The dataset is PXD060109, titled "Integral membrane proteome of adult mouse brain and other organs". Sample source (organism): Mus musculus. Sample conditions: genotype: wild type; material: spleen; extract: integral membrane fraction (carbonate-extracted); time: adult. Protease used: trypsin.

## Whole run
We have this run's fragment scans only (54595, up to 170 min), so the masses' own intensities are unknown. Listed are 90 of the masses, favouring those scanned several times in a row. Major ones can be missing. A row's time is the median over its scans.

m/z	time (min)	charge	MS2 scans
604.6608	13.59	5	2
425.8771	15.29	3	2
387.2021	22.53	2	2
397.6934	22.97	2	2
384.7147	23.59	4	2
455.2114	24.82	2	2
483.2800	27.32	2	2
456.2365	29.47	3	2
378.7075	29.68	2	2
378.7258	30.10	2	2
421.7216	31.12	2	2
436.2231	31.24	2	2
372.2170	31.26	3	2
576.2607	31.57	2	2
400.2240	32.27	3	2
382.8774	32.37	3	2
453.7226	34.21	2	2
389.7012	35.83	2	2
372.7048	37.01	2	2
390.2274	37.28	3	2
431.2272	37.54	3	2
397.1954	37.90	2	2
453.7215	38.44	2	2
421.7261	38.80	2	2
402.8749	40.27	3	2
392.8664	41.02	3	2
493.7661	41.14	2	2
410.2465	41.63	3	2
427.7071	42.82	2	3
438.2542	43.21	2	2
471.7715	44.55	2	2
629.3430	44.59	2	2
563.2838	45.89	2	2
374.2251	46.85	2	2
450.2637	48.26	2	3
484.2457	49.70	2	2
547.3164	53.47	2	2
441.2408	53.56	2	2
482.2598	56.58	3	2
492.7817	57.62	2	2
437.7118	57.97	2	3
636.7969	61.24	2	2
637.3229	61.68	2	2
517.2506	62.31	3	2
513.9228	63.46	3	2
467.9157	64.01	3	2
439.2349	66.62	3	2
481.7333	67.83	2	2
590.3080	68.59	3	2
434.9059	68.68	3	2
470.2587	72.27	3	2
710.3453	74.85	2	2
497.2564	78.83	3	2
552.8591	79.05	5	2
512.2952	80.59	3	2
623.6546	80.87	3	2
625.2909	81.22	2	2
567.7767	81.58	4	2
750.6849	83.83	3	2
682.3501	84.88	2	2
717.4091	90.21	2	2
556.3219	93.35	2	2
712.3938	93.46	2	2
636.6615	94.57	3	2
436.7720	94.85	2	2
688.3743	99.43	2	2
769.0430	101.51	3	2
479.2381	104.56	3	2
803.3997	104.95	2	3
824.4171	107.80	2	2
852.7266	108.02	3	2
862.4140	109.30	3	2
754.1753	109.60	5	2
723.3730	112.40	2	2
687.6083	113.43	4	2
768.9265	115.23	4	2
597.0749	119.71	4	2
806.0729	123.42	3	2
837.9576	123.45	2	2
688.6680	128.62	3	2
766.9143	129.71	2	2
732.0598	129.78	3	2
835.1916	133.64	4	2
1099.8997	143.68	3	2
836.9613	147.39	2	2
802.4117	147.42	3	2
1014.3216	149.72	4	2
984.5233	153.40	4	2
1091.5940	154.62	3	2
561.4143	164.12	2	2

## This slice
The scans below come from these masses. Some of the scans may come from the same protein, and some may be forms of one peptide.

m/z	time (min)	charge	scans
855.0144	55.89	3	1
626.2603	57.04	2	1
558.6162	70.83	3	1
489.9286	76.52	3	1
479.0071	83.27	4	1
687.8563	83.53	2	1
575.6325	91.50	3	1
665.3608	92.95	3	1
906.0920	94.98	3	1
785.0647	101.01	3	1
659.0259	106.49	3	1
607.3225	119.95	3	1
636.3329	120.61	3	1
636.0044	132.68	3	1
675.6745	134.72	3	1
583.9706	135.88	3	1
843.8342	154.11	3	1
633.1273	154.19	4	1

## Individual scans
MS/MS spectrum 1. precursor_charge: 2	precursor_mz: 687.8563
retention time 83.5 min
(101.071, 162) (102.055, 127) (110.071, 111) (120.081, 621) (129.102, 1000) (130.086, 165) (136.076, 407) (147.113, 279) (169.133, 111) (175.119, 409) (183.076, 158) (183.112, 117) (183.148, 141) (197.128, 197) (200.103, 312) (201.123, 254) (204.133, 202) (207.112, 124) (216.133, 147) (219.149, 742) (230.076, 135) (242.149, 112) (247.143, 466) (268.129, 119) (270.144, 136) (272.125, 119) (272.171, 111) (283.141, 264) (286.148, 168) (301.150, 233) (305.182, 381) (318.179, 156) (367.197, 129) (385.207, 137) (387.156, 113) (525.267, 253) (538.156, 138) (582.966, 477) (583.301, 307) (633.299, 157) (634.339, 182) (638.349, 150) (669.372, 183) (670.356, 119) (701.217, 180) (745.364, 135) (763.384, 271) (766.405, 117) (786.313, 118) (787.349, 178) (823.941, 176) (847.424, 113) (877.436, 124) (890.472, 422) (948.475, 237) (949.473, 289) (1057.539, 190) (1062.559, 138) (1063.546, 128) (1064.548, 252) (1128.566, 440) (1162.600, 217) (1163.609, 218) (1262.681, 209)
Best hit: FVAYQQLSQYK, probability 0.99
Source protein: Sodium/nucleoside cotransporter 2 (Slc28a2, O88627)
Matched peaks:
- y1, 147.11
- y4, 525.27
- y5, 638.35
- y6, 766.41
- y8, 1057.54
- y9, 1128.57
- b2, 247.14
- b3, 318.18
- y1-H2O, 129.10
- y1-NH3, 130.09
- y7-NH3, 877.44
- a2, 219.15
- immonium Q, 101.07
- immonium F, 120.08
- immonium Y, 136.08

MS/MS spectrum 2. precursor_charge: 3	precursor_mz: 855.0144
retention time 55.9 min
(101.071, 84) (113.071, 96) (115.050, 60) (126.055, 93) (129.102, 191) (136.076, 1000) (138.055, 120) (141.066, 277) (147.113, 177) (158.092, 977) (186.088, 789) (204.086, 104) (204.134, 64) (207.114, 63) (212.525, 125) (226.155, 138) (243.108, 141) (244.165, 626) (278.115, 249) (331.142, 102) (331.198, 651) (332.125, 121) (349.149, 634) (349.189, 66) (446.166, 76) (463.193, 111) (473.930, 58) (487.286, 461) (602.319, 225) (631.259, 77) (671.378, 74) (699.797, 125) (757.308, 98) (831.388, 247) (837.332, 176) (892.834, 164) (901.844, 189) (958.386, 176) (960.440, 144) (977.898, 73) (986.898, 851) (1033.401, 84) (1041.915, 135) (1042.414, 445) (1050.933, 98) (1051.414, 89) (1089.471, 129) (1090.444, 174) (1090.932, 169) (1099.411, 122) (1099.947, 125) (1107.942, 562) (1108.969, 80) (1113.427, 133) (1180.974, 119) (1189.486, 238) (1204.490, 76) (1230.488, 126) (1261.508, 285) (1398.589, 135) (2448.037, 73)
Best hit: NAYNQGLEC[Carbamidomethyl]DHGDEEGGDDGVSPK, probability 0.99
Source protein: Inositol 1,4,5-trisphosphate-gated calcium channel ITPR2 (Itpr2, Q9Z329)
Matched peaks:
- y1, 147.11
- y2, 244.17
- y3, 331.20
- y5, 487.29
- y6, 602.32
- y9, 831.39
- y10, 960.44
- y11, 1089.47
- y12, 1204.49
- y13, 1261.51
- y13++, 631.26
- y14, 1398.59
- y14++, 699.80
- y15++, 757.31
- y16++, 837.33
- y17++, 901.84
- y18++, 958.39
- y19++, 986.90
- y20++, 1050.93
- y21++, 1107.94
- y22++, 1189.49
- b2, 186.09
- b3, 349.15
- b4, 463.19
- y1-H2O, 129.10
- y2-H2O, 226.16
- y17-H2O++, 892.83
- y19-H2O++, 977.90
- y20-H2O++, 1041.92
- y20-NH3++, 1042.41
- y21-NH3++, 1099.41
- y22-NH3++, 1180.97
- b3-H2O, 331.14
- b3-NH3, 332.13
- b4-NH3, 446.17
- b9-NH3, 1033.40
- a2, 158.09
- internal GG, 115.05
- internal NQ, 243.11
- internal YN, 278.12
- immonium Q, 101.07
- immonium Y, 136.08

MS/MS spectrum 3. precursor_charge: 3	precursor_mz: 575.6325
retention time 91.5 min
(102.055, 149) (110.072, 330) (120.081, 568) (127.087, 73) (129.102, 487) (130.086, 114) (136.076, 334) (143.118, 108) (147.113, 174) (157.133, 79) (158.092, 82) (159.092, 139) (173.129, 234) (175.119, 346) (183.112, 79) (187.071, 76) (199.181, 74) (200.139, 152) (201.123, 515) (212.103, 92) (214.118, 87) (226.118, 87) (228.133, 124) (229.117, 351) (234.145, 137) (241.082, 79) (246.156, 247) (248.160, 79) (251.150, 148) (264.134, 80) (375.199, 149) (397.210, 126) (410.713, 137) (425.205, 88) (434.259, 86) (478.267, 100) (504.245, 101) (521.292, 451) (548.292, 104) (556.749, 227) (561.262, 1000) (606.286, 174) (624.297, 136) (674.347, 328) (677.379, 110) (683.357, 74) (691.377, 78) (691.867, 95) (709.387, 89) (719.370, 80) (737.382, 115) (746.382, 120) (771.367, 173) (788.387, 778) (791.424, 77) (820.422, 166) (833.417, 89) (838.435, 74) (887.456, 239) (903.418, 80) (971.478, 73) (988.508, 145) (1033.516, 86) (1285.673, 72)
Best hit: VEGGPPSLTVNLGEEAR, probability 0.99
Source protein: B-cell antigen receptor complex-associated protein alpha chain (Cd79a, P11911)
Matched peaks:
- y1, 175.12
- y2, 246.16
- y3, 375.20
- y4, 504.25
- y5, 561.26
- y6, 674.35
- y7, 788.39
- y8, 887.46
- y9, 988.51
- y12, 1285.67
- y13++, 691.87
- b2, 229.12
- b7, 624.30
- b8, 737.38
- b9, 838.44
- y1-NH3, 158.09
- y7-NH3, 771.37
- y9-NH3, 971.48
- y13-NH3++, 683.36
- b7-H2O, 606.29
- b8-H2O, 719.37
- b9-H2O, 820.42
- a2, 201.12
- a8, 709.39
- internal EG, 187.07
- internal NL-CO, 200.14
- internal GGP, 212.10
- internal VN, 214.12
- internal NL, 228.13
- immonium E, 102.06

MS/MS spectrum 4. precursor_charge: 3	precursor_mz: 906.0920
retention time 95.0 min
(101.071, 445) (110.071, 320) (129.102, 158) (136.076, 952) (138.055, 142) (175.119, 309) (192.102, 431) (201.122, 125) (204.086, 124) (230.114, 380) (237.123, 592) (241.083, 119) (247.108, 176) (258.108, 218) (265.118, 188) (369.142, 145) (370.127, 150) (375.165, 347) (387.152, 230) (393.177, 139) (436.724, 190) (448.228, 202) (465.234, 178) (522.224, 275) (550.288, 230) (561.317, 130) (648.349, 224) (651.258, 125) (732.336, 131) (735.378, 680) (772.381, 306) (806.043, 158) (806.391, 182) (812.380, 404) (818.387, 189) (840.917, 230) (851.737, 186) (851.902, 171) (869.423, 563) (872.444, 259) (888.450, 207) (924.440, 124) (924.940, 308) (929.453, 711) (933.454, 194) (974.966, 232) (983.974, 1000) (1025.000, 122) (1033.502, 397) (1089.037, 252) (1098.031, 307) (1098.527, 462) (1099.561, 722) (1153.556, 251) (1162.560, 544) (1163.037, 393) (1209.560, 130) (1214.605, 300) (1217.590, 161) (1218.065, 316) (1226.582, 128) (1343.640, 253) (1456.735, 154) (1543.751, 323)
Best hit: YTQEEVTQGHSLEDGLGHSSLWSR, probability 0.99
Source protein: Sodium/nucleoside cotransporter 2 (Slc28a2, O88627)
Matched peaks:
- y1, 175.12
- y3, 448.23
- y4, 561.32
- y5, 648.35
- y6, 735.38
- y7, 872.44
- y7++, 436.72
- y8, 929.45
- y8++, 465.23
- y10, 1099.56
- y10++, 550.29
- y11, 1214.61
- y12, 1343.64
- y13, 1456.74
- y14, 1543.75
- y14++, 772.38
- y15++, 840.92
- y16++, 869.42
- y17++, 933.45
- y18++, 983.97
- y19++, 1033.50
- y20++, 1098.03
- y21++, 1162.56
- y22++, 1226.58
- y23+++, 851.74
- b2, 265.12
- b3, 393.18
- b4, 522.22
- b5, 651.26
- y17-H2O++, 924.44
- y17-NH3++, 924.94
- y18-H2O++, 974.97
- y19-NH3++, 1025.00
- y20-H2O++, 1089.04
- y21-H2O++, 1153.56
- y22-H2O++, 1217.59
- y22-NH3++, 1218.07
- b2-H2O, 247.11
- b3-H2O, 375.17
- a2, 237.12
- internal TQ, 230.11
- internal QE, 258.11
- internal QEE-H2O, 369.14
- internal QEE, 387.15
- immonium Q, 101.07
- immonium H, 110.07
- immonium Y, 136.08
- y20++ 13C, 1098.53

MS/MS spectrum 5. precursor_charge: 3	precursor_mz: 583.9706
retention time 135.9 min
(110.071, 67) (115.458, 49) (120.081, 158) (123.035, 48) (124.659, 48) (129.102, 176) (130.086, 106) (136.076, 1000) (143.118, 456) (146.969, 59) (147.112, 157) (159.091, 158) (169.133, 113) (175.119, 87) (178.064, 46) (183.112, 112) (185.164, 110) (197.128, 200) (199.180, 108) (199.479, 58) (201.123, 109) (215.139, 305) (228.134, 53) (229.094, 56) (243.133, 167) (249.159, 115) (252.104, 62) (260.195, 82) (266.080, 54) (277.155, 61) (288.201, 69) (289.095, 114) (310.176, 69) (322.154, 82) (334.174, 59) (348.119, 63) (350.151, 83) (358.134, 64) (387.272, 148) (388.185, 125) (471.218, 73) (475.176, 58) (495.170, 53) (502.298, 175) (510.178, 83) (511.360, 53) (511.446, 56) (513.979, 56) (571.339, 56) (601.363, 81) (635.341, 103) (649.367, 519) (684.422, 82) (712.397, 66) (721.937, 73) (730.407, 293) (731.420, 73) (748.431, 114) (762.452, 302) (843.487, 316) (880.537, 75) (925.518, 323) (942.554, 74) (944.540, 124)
Best hit: GLYWC[Carbamidomethyl]QVIENNILK, probability 0.99
Source protein: B-cell antigen receptor complex-associated protein alpha chain (Cd79a, P11911)
Matched peaks:
- y1, 147.11
- y2, 260.20
- y5, 601.36
- y6, 730.41
- y7, 843.49
- y8, 942.55
- b3, 334.17
- y1-H2O, 129.10
- y1-NH3, 130.09
- y6-H2O, 712.40
- y8-NH3, 925.52
- a2, 143.12
- internal ENN, 358.13
- internal IENN, 471.22
- internal WC[Carbamidomethyl]Q, 475.18
- internal YWC[Carbamidomethyl], 510.18
- immonium Y, 136.08
- immonium W, 159.09

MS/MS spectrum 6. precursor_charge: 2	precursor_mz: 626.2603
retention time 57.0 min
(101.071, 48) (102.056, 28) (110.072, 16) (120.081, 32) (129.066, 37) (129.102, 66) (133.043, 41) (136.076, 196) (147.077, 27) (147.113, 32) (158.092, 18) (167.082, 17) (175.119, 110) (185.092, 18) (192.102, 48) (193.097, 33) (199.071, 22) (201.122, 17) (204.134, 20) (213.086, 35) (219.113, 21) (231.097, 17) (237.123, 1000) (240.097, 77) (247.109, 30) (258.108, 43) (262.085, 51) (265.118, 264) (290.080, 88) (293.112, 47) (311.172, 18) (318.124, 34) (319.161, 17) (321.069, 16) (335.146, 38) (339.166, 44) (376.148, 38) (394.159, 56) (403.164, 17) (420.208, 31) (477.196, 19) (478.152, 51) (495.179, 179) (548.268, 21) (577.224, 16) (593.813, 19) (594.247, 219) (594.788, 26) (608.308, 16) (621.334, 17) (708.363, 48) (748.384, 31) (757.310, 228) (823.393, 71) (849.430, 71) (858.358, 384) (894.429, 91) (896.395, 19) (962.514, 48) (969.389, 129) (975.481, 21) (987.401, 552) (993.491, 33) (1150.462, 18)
Best hit: TYETYVC[Carbamidomethyl]C[Carbamidomethyl]R, probability 0.99
Source protein: Sodium/nucleoside cotransporter 2 (Slc28a2, O88627)
Matched peaks:
- y1, 175.12
- y2, 335.15
- y3, 495.18
- y4, 594.25
- y5, 757.31
- y6, 858.36
- y7, 987.40
- y8, 1150.46
- b2, 265.12
- b3, 394.16
- y1-NH3, 158.09
- y2-NH3, 318.12
- y3-NH3, 478.15
- y4-NH3, 577.22
- y7-H2O, 969.39
- b2-H2O, 247.11
- b3-H2O, 376.15
- b4-H2O, 477.20
- a2, 237.12
- internal ET-H2O, 213.09
- internal ET, 231.10
- internal YE, 293.11
- internal C[Carbamidomethyl]C[Carbamidomethyl], 321.07
- immonium E, 102.06
- immonium C(cam), 133.04
- immonium Y, 136.08

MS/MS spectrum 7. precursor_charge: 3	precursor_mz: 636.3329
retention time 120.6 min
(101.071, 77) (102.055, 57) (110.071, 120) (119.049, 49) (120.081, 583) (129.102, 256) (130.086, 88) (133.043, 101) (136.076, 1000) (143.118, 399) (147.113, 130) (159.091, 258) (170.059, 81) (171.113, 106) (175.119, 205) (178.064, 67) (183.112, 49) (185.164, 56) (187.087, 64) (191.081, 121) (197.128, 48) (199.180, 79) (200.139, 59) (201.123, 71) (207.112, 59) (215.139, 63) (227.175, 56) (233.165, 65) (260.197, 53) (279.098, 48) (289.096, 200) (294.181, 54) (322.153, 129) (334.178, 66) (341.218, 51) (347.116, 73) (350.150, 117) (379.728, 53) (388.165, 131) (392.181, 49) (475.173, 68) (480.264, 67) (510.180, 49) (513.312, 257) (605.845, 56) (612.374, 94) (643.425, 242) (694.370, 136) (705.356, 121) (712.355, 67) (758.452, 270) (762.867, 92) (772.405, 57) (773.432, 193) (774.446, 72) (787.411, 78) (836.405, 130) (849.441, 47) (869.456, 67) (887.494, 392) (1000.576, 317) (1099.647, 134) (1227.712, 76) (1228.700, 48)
Against scan 5, this peptide measures about 157.09 Da heavier. Shared peaks include scan 5's b3. Moved by the same mass: that scan's y5 to 758.45 (y6 here), y6 to 887.49 (y7 here), y7 to 1000.58 (y8 here), y8 to 1099.65 (y9 here).
Best hit: GLYWC[Carbamidomethyl]QVIEN[Deamidated]NILKR, probability 0.98
Source protein: B-cell antigen receptor complex-associated protein alpha chain (Cd79a, P11911)
Matched peaks:
- y1, 175.12
- y5, 643.43
- y6, 758.45
- y6++, 379.73
- y7, 887.49
- y8, 1000.58
- y9, 1099.65
- y10, 1227.71
- y11++, 694.37
- y12++, 787.41
- b2, 171.11
- b3, 334.18
- y3-NH3++, 200.14
- y10-NH3++, 605.85
- a2, 143.12
- internal IL-CO, 199.18
- internal IL, 227.18
- internal C[Carbamidomethyl]Q, 289.10
- internal YW-CO, 322.15
- internal QVI, 341.22
- internal WC[Carbamidomethyl], 347.12
- internal YW, 350.15
- internal C[Carbamidomethyl]QV, 388.17
- internal WC[Carbamidomethyl]Q, 475.17
- internal YWC[Carbamidomethyl], 510.18
- immonium Q, 101.07
- immonium E, 102.06
- immonium C(cam), 133.04
- immonium Y, 136.08
- immonium W, 159.09

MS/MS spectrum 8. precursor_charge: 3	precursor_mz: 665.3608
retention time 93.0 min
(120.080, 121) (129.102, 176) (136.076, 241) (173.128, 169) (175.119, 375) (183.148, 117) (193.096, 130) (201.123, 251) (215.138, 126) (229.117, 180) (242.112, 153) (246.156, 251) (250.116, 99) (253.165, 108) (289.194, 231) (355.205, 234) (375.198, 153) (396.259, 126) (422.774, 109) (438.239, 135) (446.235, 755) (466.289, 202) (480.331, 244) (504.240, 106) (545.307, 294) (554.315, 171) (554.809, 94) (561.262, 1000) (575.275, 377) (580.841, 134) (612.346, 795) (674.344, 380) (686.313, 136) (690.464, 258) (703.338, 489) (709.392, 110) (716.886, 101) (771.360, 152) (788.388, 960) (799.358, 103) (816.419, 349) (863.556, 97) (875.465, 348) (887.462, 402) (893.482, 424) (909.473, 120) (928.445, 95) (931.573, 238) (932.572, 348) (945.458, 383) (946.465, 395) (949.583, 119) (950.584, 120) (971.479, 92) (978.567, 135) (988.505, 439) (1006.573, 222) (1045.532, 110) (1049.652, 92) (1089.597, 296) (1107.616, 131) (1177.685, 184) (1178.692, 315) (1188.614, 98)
Compared with scan 3, this peptide measures about 269.18 Da heavier. The peaks in common include that scan's y2, y3, y4, y5, y6, y7, y8 and y9. Shifted by that mass: that scan's b7 to 893.48 (b9 here), b8 to 1006.57 (b10 here), b9 to 1107.62 (b11 here).
Best hit: LRVEGGPPSLTVNLGEEAR, probability 0.99
Source protein: B-cell antigen receptor complex-associated protein alpha chain (Cd79a, P11911)
Matched peaks:
- y1, 175.12
- y2, 246.16
- y3, 375.20
- y4, 504.24
- y5, 561.26
- y6, 674.34
- y7, 788.39
- y8, 887.46
- y9, 988.51
- y11, 1188.61
- b6, 612.35
- b7, 709.39
- b7++, 355.21
- b9, 893.48
- b10, 1006.57
- b11, 1107.62
- b11++, 554.32
- y7-NH3, 771.36
- y9-NH3, 971.48
- b2-NH3, 253.17
- b9-H2O, 875.47
- b9-H2O++, 438.24
- b11-H2O, 1089.60
- b11-H2O++, 545.31
- a10, 978.57
- internal SL-CO, 173.13
- internal SL, 201.12
- internal LT, 215.14
- internal VE, 229.12

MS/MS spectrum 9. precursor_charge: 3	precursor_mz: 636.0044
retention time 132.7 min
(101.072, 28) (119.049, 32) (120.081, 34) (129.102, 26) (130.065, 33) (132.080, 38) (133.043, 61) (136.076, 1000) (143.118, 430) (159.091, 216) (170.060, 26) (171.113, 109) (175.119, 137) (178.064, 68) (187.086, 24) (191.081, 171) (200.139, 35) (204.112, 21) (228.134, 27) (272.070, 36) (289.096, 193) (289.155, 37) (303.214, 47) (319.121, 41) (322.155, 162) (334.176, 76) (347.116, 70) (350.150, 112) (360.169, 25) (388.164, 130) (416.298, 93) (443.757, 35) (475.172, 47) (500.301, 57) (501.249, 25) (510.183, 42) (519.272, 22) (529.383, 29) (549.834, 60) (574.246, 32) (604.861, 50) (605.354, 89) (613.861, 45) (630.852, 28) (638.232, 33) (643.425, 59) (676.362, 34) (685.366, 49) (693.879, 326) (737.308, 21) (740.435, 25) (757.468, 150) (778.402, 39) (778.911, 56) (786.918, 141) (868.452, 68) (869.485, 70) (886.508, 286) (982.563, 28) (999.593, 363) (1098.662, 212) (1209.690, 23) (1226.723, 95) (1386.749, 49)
Against scan 7, the neutral mass is about 0.99 Da lighter. The peaks in common include that scan's b2, b3, y1 and y5. Moved by the same mass: that scan's y6 to 757.47, y7 to 886.51, y8 to 999.59, y9 to 1098.66, y10 to 1226.72.
Best hit: GLYWC[Carbamidomethyl]QVIENNILKR, probability 0.99
Source protein: B-cell antigen receptor complex-associated protein alpha chain (Cd79a, P11911)
Matched peaks:
- y1, 175.12
- y2, 303.21
- y3, 416.30
- y4, 529.38
- y5, 643.43
- y6, 757.47
- y7, 886.51
- y7++, 443.76
- y8, 999.59
- y8++, 500.30
- y9, 1098.66
- y9++, 549.83
- y10, 1226.72
- y10++, 613.86
- y11, 1386.75
- y11++, 693.88
- y12++, 786.92
- y13++, 868.45
- b2, 171.11
- b3, 334.18
- y3-NH3++, 200.14
- y6-NH3, 740.44
- y7-NH3, 869.49
- y8-NH3, 982.56
- y10-NH3, 1209.69
- y10-H2O++, 604.86
- y10-NH3++, 605.35
- y11-NH3++, 685.37
- y12-NH3++, 778.40
- a2, 143.12
- internal QV, 228.13
- internal C[Carbamidomethyl]Q, 289.10
- internal WC[Carbamidomethyl]-CO, 319.12
- internal YW-CO, 322.16
- internal WC[Carbamidomethyl], 347.12
- internal YW, 350.15
- internal C[Carbamidomethyl]QV, 388.16
- internal WC[Carbamidomethyl]Q, 475.17
- internal C[Carbamidomethyl]QVI, 501.25
- internal YWC[Carbamidomethyl], 510.18
- internal WC[Carbamidomethyl]QV, 574.25
- immonium Q, 101.07
- immonium C(cam), 133.04
- immonium Y, 136.08
- immonium W, 159.09

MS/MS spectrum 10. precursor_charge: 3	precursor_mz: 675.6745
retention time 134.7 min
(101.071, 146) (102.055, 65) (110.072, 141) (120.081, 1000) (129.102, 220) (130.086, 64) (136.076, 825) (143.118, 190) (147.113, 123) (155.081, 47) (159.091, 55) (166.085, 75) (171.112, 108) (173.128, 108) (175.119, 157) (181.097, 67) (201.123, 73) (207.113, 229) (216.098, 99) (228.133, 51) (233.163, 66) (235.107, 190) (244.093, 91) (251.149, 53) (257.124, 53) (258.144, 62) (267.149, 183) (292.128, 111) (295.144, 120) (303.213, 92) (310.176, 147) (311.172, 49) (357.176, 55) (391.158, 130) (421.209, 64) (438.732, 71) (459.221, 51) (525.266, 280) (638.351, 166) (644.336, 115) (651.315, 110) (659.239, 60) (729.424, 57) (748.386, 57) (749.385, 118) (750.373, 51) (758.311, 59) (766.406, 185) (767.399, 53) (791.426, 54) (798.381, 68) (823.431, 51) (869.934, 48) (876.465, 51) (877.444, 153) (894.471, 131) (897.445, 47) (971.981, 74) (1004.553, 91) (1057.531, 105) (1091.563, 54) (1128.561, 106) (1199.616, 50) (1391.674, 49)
Against scan 1, the neutral mass is about 650.30 Da heavier. Recurring here: scan 1's y1, y4, y5, y6, y8 and y9. Shifted by that mass: that scan's b2 to 897.45 (b7 here).
Best hit: FFINEFVAYQQLSQYK, probability 0.99
Source protein: Sodium/nucleoside cotransporter 2 (Slc28a2, O88627)
Matched peaks:
- y1, 147.11
- y2, 310.18
- y4, 525.27
- y5, 638.35
- y6, 766.41
- y7, 894.47
- y8, 1057.53
- y9, 1128.56
- b2, 295.14
- b5, 651.32
- b6, 798.38
- b7, 897.45
- y1-H2O, 129.10
- y1-NH3, 130.09
- y3-NH3, 421.21
- y6-NH3, 749.39
- y7-H2O, 876.47
- y7-NH3, 877.44
- y7-H2O++, 438.73
- a2, 267.15
- internal VA-CO, 143.12
- internal VA, 171.11
- internal LS-CO, 173.13
- internal LS, 201.12
- internal AY-CO, 207.11
- internal SQ, 216.10
- internal IN, 228.13
- internal AY, 235.11
- internal NE, 244.09
- internal QQ, 257.12
- internal YQ, 292.13
- internal INE, 357.18
- internal NEF, 391.16
- immonium Q, 101.07
- immonium E, 102.06
- immonium F, 120.08
- immonium Y, 136.08

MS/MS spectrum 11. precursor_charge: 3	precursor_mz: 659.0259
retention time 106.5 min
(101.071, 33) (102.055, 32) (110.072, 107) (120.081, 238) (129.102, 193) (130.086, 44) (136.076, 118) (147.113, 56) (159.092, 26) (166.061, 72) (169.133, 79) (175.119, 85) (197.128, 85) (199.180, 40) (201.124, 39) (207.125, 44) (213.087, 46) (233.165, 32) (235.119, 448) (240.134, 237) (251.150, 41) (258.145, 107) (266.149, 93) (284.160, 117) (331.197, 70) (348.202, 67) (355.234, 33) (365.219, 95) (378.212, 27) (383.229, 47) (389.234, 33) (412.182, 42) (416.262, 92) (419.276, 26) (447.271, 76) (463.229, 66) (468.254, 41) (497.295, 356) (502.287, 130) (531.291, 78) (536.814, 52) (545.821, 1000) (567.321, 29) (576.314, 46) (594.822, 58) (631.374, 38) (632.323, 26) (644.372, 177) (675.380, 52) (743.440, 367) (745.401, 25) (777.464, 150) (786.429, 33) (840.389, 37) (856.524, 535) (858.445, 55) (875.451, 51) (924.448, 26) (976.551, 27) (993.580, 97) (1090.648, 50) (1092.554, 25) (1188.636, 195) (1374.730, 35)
Best hit: GSIFPVSVPDAQPIVHPSK, probability 0.99
Source protein: Inositol 1,4,5-trisphosphate-gated calcium channel ITPR2 (Itpr2, Q9Z329)
Matched peaks:
- y1, 147.11
- y3, 331.20
- y4, 468.25
- y5, 567.32
- y7, 777.46
- y7++, 389.23
- y9, 976.55
- y11, 1188.64
- y11++, 594.82
- y13, 1374.73
- b3, 258.15
- y1-H2O, 129.10
- y1-NH3, 130.09
- b3-H2O, 240.13
- internal PVS-H2O, 266.15
- internal PVS, 284.16
- internal PVSV, 383.23
- internal PDAQ, 412.18
- internal PIVH, 447.27
- immonium Q, 101.07
- immonium H, 110.07
- immonium F, 120.08
Further peaks fit a co-eluting peptide: LDPHLVLDQLR (2+, m/z 659.88): y1 175.12, y3 416.26, b4 463.23, y4 531.29, b5 576.31, y5 644.37, b6 675.38, y6 743.44, y7 856.52, y8 993.58

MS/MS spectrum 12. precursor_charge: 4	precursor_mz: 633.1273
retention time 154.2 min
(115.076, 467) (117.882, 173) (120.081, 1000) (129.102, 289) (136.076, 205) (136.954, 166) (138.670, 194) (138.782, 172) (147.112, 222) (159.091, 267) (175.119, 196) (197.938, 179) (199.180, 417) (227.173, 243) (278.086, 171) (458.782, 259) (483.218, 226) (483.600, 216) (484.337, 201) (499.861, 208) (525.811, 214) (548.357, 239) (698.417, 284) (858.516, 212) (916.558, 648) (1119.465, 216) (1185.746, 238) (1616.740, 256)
Best hit: IITAEGIILLFC[Carbamidomethyl]AVVPGTLLLFR, probability 0.90
Source protein: B-cell antigen receptor complex-associated protein alpha chain (Cd79a, P11911)
Matched peaks:
- y1, 175.12
- y4, 548.36
- y8, 916.56
- y8++, 458.78
- y11, 1185.75
- b2, 227.17
- b7, 698.42
- a2, 199.18
- immonium F, 120.08

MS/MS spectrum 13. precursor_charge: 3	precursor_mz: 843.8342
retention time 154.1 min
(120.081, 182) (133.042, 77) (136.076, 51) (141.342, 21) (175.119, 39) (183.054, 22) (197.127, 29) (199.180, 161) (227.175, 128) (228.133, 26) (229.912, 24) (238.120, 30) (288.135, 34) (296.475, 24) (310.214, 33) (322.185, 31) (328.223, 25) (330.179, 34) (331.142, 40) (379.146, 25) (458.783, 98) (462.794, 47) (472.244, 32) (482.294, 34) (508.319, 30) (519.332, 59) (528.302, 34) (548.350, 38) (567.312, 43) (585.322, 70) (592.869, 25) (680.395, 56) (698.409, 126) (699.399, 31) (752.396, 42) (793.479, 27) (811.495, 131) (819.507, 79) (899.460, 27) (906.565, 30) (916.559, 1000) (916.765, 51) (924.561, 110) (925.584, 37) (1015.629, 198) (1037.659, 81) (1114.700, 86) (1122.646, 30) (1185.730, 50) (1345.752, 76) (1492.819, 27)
The same neutral mass as scan 12, in a different charge state and at about the same time. Shared peaks include that scan's b2, b7, y1, y4, y8, y8++ and y11.
Best hit: IITAEGIILLFC[Carbamidomethyl]AVVPGTLLLFR, probability 0.99
Source protein: B-cell antigen receptor complex-associated protein alpha chain (Cd79a, P11911)
Matched peaks:
- y1, 175.12
- y2, 322.19
- y4, 548.35
- y7, 819.51
- y8, 916.56
- y8++, 458.78
- y9, 1015.63
- y9++, 508.32
- y10, 1114.70
- y11, 1185.73
- y12, 1345.75
- y13, 1492.82
- b2, 227.18
- b3, 328.22
- b5, 528.30
- b6, 585.32
- b7, 698.41
- b8, 811.50
- b10, 1037.66
- b3-H2O, 310.21
- b6-H2O, 567.31
- b7-H2O, 680.40
- b8-H2O, 793.48
- b9-H2O, 906.57
- a2, 199.18
- internal VP, 197.13
- internal C[Carbamidomethyl]AV, 331.14
- internal FC[Carbamidomethyl]A, 379.15
- internal PGTLL, 482.29
- immonium F, 120.08
- immonium C(cam), 133.04

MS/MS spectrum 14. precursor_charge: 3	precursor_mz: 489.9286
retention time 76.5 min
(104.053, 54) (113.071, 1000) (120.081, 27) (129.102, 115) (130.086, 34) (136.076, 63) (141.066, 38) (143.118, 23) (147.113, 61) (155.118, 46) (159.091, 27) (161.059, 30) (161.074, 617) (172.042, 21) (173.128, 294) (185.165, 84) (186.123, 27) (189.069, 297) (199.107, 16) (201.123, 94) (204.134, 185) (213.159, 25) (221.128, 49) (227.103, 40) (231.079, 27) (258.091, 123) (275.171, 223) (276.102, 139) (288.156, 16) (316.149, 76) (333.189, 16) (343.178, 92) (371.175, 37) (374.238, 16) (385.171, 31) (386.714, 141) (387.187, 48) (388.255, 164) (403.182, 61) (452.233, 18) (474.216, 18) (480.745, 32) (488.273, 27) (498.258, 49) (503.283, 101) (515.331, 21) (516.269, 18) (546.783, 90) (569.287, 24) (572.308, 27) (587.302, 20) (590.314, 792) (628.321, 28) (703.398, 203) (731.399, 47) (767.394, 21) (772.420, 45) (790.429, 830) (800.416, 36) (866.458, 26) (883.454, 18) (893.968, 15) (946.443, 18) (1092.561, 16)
Best hit: LVYPEVEESKFK, probability 0.90
Source protein: Sodium/nucleoside cotransporter 2 (Slc28a2, O88627)
Matched peaks:
- y1, 147.11
- y6, 767.39
- y7, 866.46
- y8++, 498.26
- y9, 1092.56
- y9++, 546.78
- y10++, 628.32
- y11+++, 452.23
- b2, 213.16
- y1-H2O, 129.10
- y1-NH3, 130.09
- a2, 185.17
- immonium F, 120.08
- immonium Y, 136.08
Further peaks fit a co-eluting peptide: GMSISDLAGK (2+, m/z 489.75): b2 189.07, y2 204.13, y3 275.17, b3 276.10, y4 388.26, y5 503.28, y6 590.31, y7 703.40, y8 790.43

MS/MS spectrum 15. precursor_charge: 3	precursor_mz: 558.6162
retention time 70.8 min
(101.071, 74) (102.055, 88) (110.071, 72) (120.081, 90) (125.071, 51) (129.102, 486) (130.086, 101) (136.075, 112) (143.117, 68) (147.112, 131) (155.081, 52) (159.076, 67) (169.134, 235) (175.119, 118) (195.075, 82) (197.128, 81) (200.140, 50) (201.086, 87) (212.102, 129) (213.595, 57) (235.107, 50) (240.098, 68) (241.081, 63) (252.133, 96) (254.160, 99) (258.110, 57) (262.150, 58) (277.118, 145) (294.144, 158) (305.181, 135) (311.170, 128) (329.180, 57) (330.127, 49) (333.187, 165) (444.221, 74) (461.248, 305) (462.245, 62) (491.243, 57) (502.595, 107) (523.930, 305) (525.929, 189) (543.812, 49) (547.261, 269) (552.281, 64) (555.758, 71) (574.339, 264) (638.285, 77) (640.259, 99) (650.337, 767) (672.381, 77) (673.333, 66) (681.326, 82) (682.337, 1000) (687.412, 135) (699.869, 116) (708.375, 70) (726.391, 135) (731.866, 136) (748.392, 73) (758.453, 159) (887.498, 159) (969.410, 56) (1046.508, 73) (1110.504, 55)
Best hit: NPVPRPFLDM[Oxidation]GEGTK, probability 0.99
Source protein: B-cell antigen receptor complex-associated protein alpha chain (Cd79a, P11911)
Matched peaks:
- y1, 147.11
- y3, 305.18
- y5, 491.24
- y6, 638.29
- y10, 1110.50
- y10++, 555.76
- y12++, 682.34
- y13++, 731.87
- b2, 212.10
- b3, 311.17
- y1-H2O, 129.10
- y1-NH3, 130.09
- y10-CH4SO, 1046.51
- y12-CH4SO++, 650.34
- y12-H2O++, 673.33
- y13-CH4SO++, 699.87
- b2-NH3, 195.08
- b3-NH3, 294.14
- internal PRPFLD, 726.39
- immonium E, 102.06
- immonium F, 120.08

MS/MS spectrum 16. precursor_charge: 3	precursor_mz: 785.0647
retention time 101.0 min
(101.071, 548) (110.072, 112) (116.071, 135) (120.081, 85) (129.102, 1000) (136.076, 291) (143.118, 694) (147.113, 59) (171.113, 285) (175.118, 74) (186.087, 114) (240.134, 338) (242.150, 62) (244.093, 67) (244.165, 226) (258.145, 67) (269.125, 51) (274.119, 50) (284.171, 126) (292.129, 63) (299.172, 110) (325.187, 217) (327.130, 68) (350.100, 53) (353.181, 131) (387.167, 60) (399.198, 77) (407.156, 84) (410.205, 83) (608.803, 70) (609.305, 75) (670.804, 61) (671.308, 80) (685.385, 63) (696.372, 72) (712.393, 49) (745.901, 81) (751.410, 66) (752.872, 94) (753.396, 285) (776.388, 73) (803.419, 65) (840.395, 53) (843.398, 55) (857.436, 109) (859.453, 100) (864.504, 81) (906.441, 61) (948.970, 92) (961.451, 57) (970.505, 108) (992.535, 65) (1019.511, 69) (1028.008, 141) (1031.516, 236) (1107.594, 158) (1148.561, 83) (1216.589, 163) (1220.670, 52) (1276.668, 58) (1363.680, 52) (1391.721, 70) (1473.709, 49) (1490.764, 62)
Best hit: GLQGTYQDVGNLHIGDAQLEKP, probability 0.99
Source protein: B-cell antigen receptor complex-associated protein alpha chain (Cd79a, P11911)
Matched peaks:
- y1, 116.07
- y2, 244.17
- y6, 685.39
- y8, 857.44
- y9, 970.51
- y10, 1107.59
- y11, 1220.67
- y13, 1391.72
- y13++, 696.37
- y14++, 745.90
- y15++, 803.42
- y17++, 948.97
- y19++, 1028.01
- y21++, 1148.56
- b2, 171.11
- b3, 299.17
- y8-NH3, 840.40
- y19-NH3++, 1019.51
- a2, 143.12
- internal GDA, 244.09
- internal YQD, 407.16
- immonium Q, 101.07
- immonium H, 110.07
- immonium Y, 136.08

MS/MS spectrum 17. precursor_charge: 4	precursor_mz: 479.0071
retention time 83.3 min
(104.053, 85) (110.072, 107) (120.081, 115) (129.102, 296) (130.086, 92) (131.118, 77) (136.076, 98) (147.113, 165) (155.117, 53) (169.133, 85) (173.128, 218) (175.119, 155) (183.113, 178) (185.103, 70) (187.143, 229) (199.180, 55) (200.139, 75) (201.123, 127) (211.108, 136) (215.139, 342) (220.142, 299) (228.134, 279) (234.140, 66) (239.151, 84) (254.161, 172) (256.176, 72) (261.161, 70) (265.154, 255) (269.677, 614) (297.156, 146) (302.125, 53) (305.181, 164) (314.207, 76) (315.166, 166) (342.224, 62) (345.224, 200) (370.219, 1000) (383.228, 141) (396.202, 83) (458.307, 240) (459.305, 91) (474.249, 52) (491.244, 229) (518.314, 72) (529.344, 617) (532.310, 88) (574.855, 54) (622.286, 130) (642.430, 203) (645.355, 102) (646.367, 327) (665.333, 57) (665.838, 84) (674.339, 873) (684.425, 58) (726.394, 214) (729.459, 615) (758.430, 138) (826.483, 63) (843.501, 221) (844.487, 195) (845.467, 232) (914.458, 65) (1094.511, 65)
Relative to scan 15, the neutral mass is about 239.17 Da heavier. Recurring here: that scan's y1, y3 and y5.
Best hit: VRNPVPRPFLDMGEGTK, probability 0.99
Source protein: B-cell antigen receptor complex-associated protein alpha chain (Cd79a, P11911)
Matched peaks:
- y1, 147.11
- y3, 305.18
- y5, 491.24
- y6, 622.29
- y10, 1094.51
- y12++, 674.34
- b2, 256.18
- b3, 370.22
- b4++, 234.14
- b9++, 532.31
- b11++, 646.37
- y1-H2O, 129.10
- y1-NH3, 130.09
- y12-H2O++, 665.33
- b2-NH3, 239.15
- b2-NH3++, 120.08
- a3, 342.22
- internal PRPFLD, 726.39
- immonium M, 104.05
- y12-H2O++ 13C, 665.84
Further peaks fit a co-eluting peptide: LNSLAIGLR (2+, m/z 478.80): y1 175.12, b2 228.13, b3 315.17, y3 345.22, y4 458.31, y5 529.34, y6 642.43, y7 729.46, y8 843.50

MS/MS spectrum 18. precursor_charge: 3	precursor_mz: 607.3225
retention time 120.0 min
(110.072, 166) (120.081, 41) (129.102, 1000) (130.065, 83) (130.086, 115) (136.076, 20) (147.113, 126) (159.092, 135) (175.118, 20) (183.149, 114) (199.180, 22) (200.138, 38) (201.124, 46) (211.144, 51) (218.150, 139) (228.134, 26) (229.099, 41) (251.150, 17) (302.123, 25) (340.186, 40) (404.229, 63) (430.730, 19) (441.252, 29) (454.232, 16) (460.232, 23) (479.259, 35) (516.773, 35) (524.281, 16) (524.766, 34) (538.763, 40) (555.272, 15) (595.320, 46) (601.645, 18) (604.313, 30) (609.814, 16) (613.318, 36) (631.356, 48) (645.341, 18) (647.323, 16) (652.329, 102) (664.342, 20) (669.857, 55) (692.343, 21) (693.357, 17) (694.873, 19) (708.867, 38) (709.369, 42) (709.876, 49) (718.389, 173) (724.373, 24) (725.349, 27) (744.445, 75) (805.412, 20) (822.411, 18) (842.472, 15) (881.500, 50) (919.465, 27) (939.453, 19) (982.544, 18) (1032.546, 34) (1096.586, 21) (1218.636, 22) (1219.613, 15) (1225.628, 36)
Best hit: C[Pyro-carbamidomethyl]LKPLENTHLNLWAK, probability 0.70; or something else, probability 0.30
Source protein: Sodium/nucleoside cotransporter 2 (Slc28a2, O88627), if the peptide is right
Matched peaks:
- y1, 147.11
- y2, 218.15
- y3, 404.23
- y5, 631.36
- y6, 744.45
- y7, 881.50
- y7++, 441.25
- y8, 982.54
- y9, 1096.59
- y10, 1225.63
- y10++, 613.32
- y11++, 669.86
- y12++, 718.39
- y12+++, 479.26
- b5, 595.32
- b6, 724.37
- b8, 939.45
- b9++, 538.76
- b11++, 652.33
- b12++, 708.87
- y1-H2O, 129.10
- y1-NH3, 130.09
- y2-H2O, 200.14
- y2-NH3, 201.12
- y10-H2O++, 604.31
- y12-NH3++, 709.88
- a2, 229.10
- parent-NH3+++, 601.65
- internal PL-CO, 183.15
- internal PL, 211.14
- internal LN, 228.13
- internal HL, 251.15
- internal PLE, 340.19
- internal PLEN, 454.23
- immonium H, 110.07
- immonium W, 159.09
- b12++ 13C, 709.37

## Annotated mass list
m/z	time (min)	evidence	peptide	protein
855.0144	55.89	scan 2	NAYNQGLEC[Carbamidomethyl]DHGDEEGGDDGVSPK	Itpr2
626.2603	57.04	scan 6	TYETYVC[Carbamidomethyl]C[Carbamidomethyl]R	Slc28a2
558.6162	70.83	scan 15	NPVPRPFLDM[Oxidation]GEGTK	Cd79a
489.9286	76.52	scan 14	LVYPEVEESKFK	Slc28a2
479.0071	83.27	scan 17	VRNPVPRPFLDMGEGTK	Cd79a
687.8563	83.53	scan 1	FVAYQQLSQYK	Slc28a2
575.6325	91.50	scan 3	VEGGPPSLTVNLGEEAR	Cd79a
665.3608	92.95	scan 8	LRVEGGPPSLTVNLGEEAR	Cd79a
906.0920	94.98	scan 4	YTQEEVTQGHSLEDGLGHSSLWSR	Slc28a2
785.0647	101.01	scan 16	GLQGTYQDVGNLHIGDAQLEKP	Cd79a
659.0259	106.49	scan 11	GSIFPVSVPDAQPIVHPSK	Itpr2
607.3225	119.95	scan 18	C[Pyro-carbamidomethyl]LKPLENTHLNLWAK (uncertain)	Slc28a2, if the peptide is right
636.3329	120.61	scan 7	GLYWC[Carbamidomethyl]QVIEN[Deamidated]NILKR	Cd79a
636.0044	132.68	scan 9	GLYWC[Carbamidomethyl]QVIENNILKR	Cd79a
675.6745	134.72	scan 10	FFINEFVAYQQLSQYK	Slc28a2
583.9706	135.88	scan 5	GLYWC[Carbamidomethyl]QVIENNILK	Cd79a
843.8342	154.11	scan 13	IITAEGIILLFC[Carbamidomethyl]AVVPGTLLLFR	Cd79a
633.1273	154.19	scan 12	IITAEGIILLFC[Carbamidomethyl]AVVPGTLLLFR	Cd79a

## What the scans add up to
- Scans 1, 4, 6, 10 and 14: 5 peptides of Sodium/nucleoside cotransporter 2 (Slc28a2, O88627). These scans cover residues 36-59, 381-392, 490-505 and 609-617 of its 660 residues. Scan 18 may belong here too.
- Scans 2 and 11: 2 peptides of Inositol 1,4,5-trisphosphate-gated calcium channel ITPR2 (Itpr2, Q9Z329). These scans cover residues 936-954 and 2079-2102 of its 2701 residues.
- Scans 3, 5, 7, 8, 9, 12, 13, 15, 16 and 17: 8 peptides of B-cell antigen receptor complex-associated protein alpha chain (Cd79a, P11911). These scans cover residues 29-47, 97-111, 119-135, 138-160 and 199-220 of its 220 residues.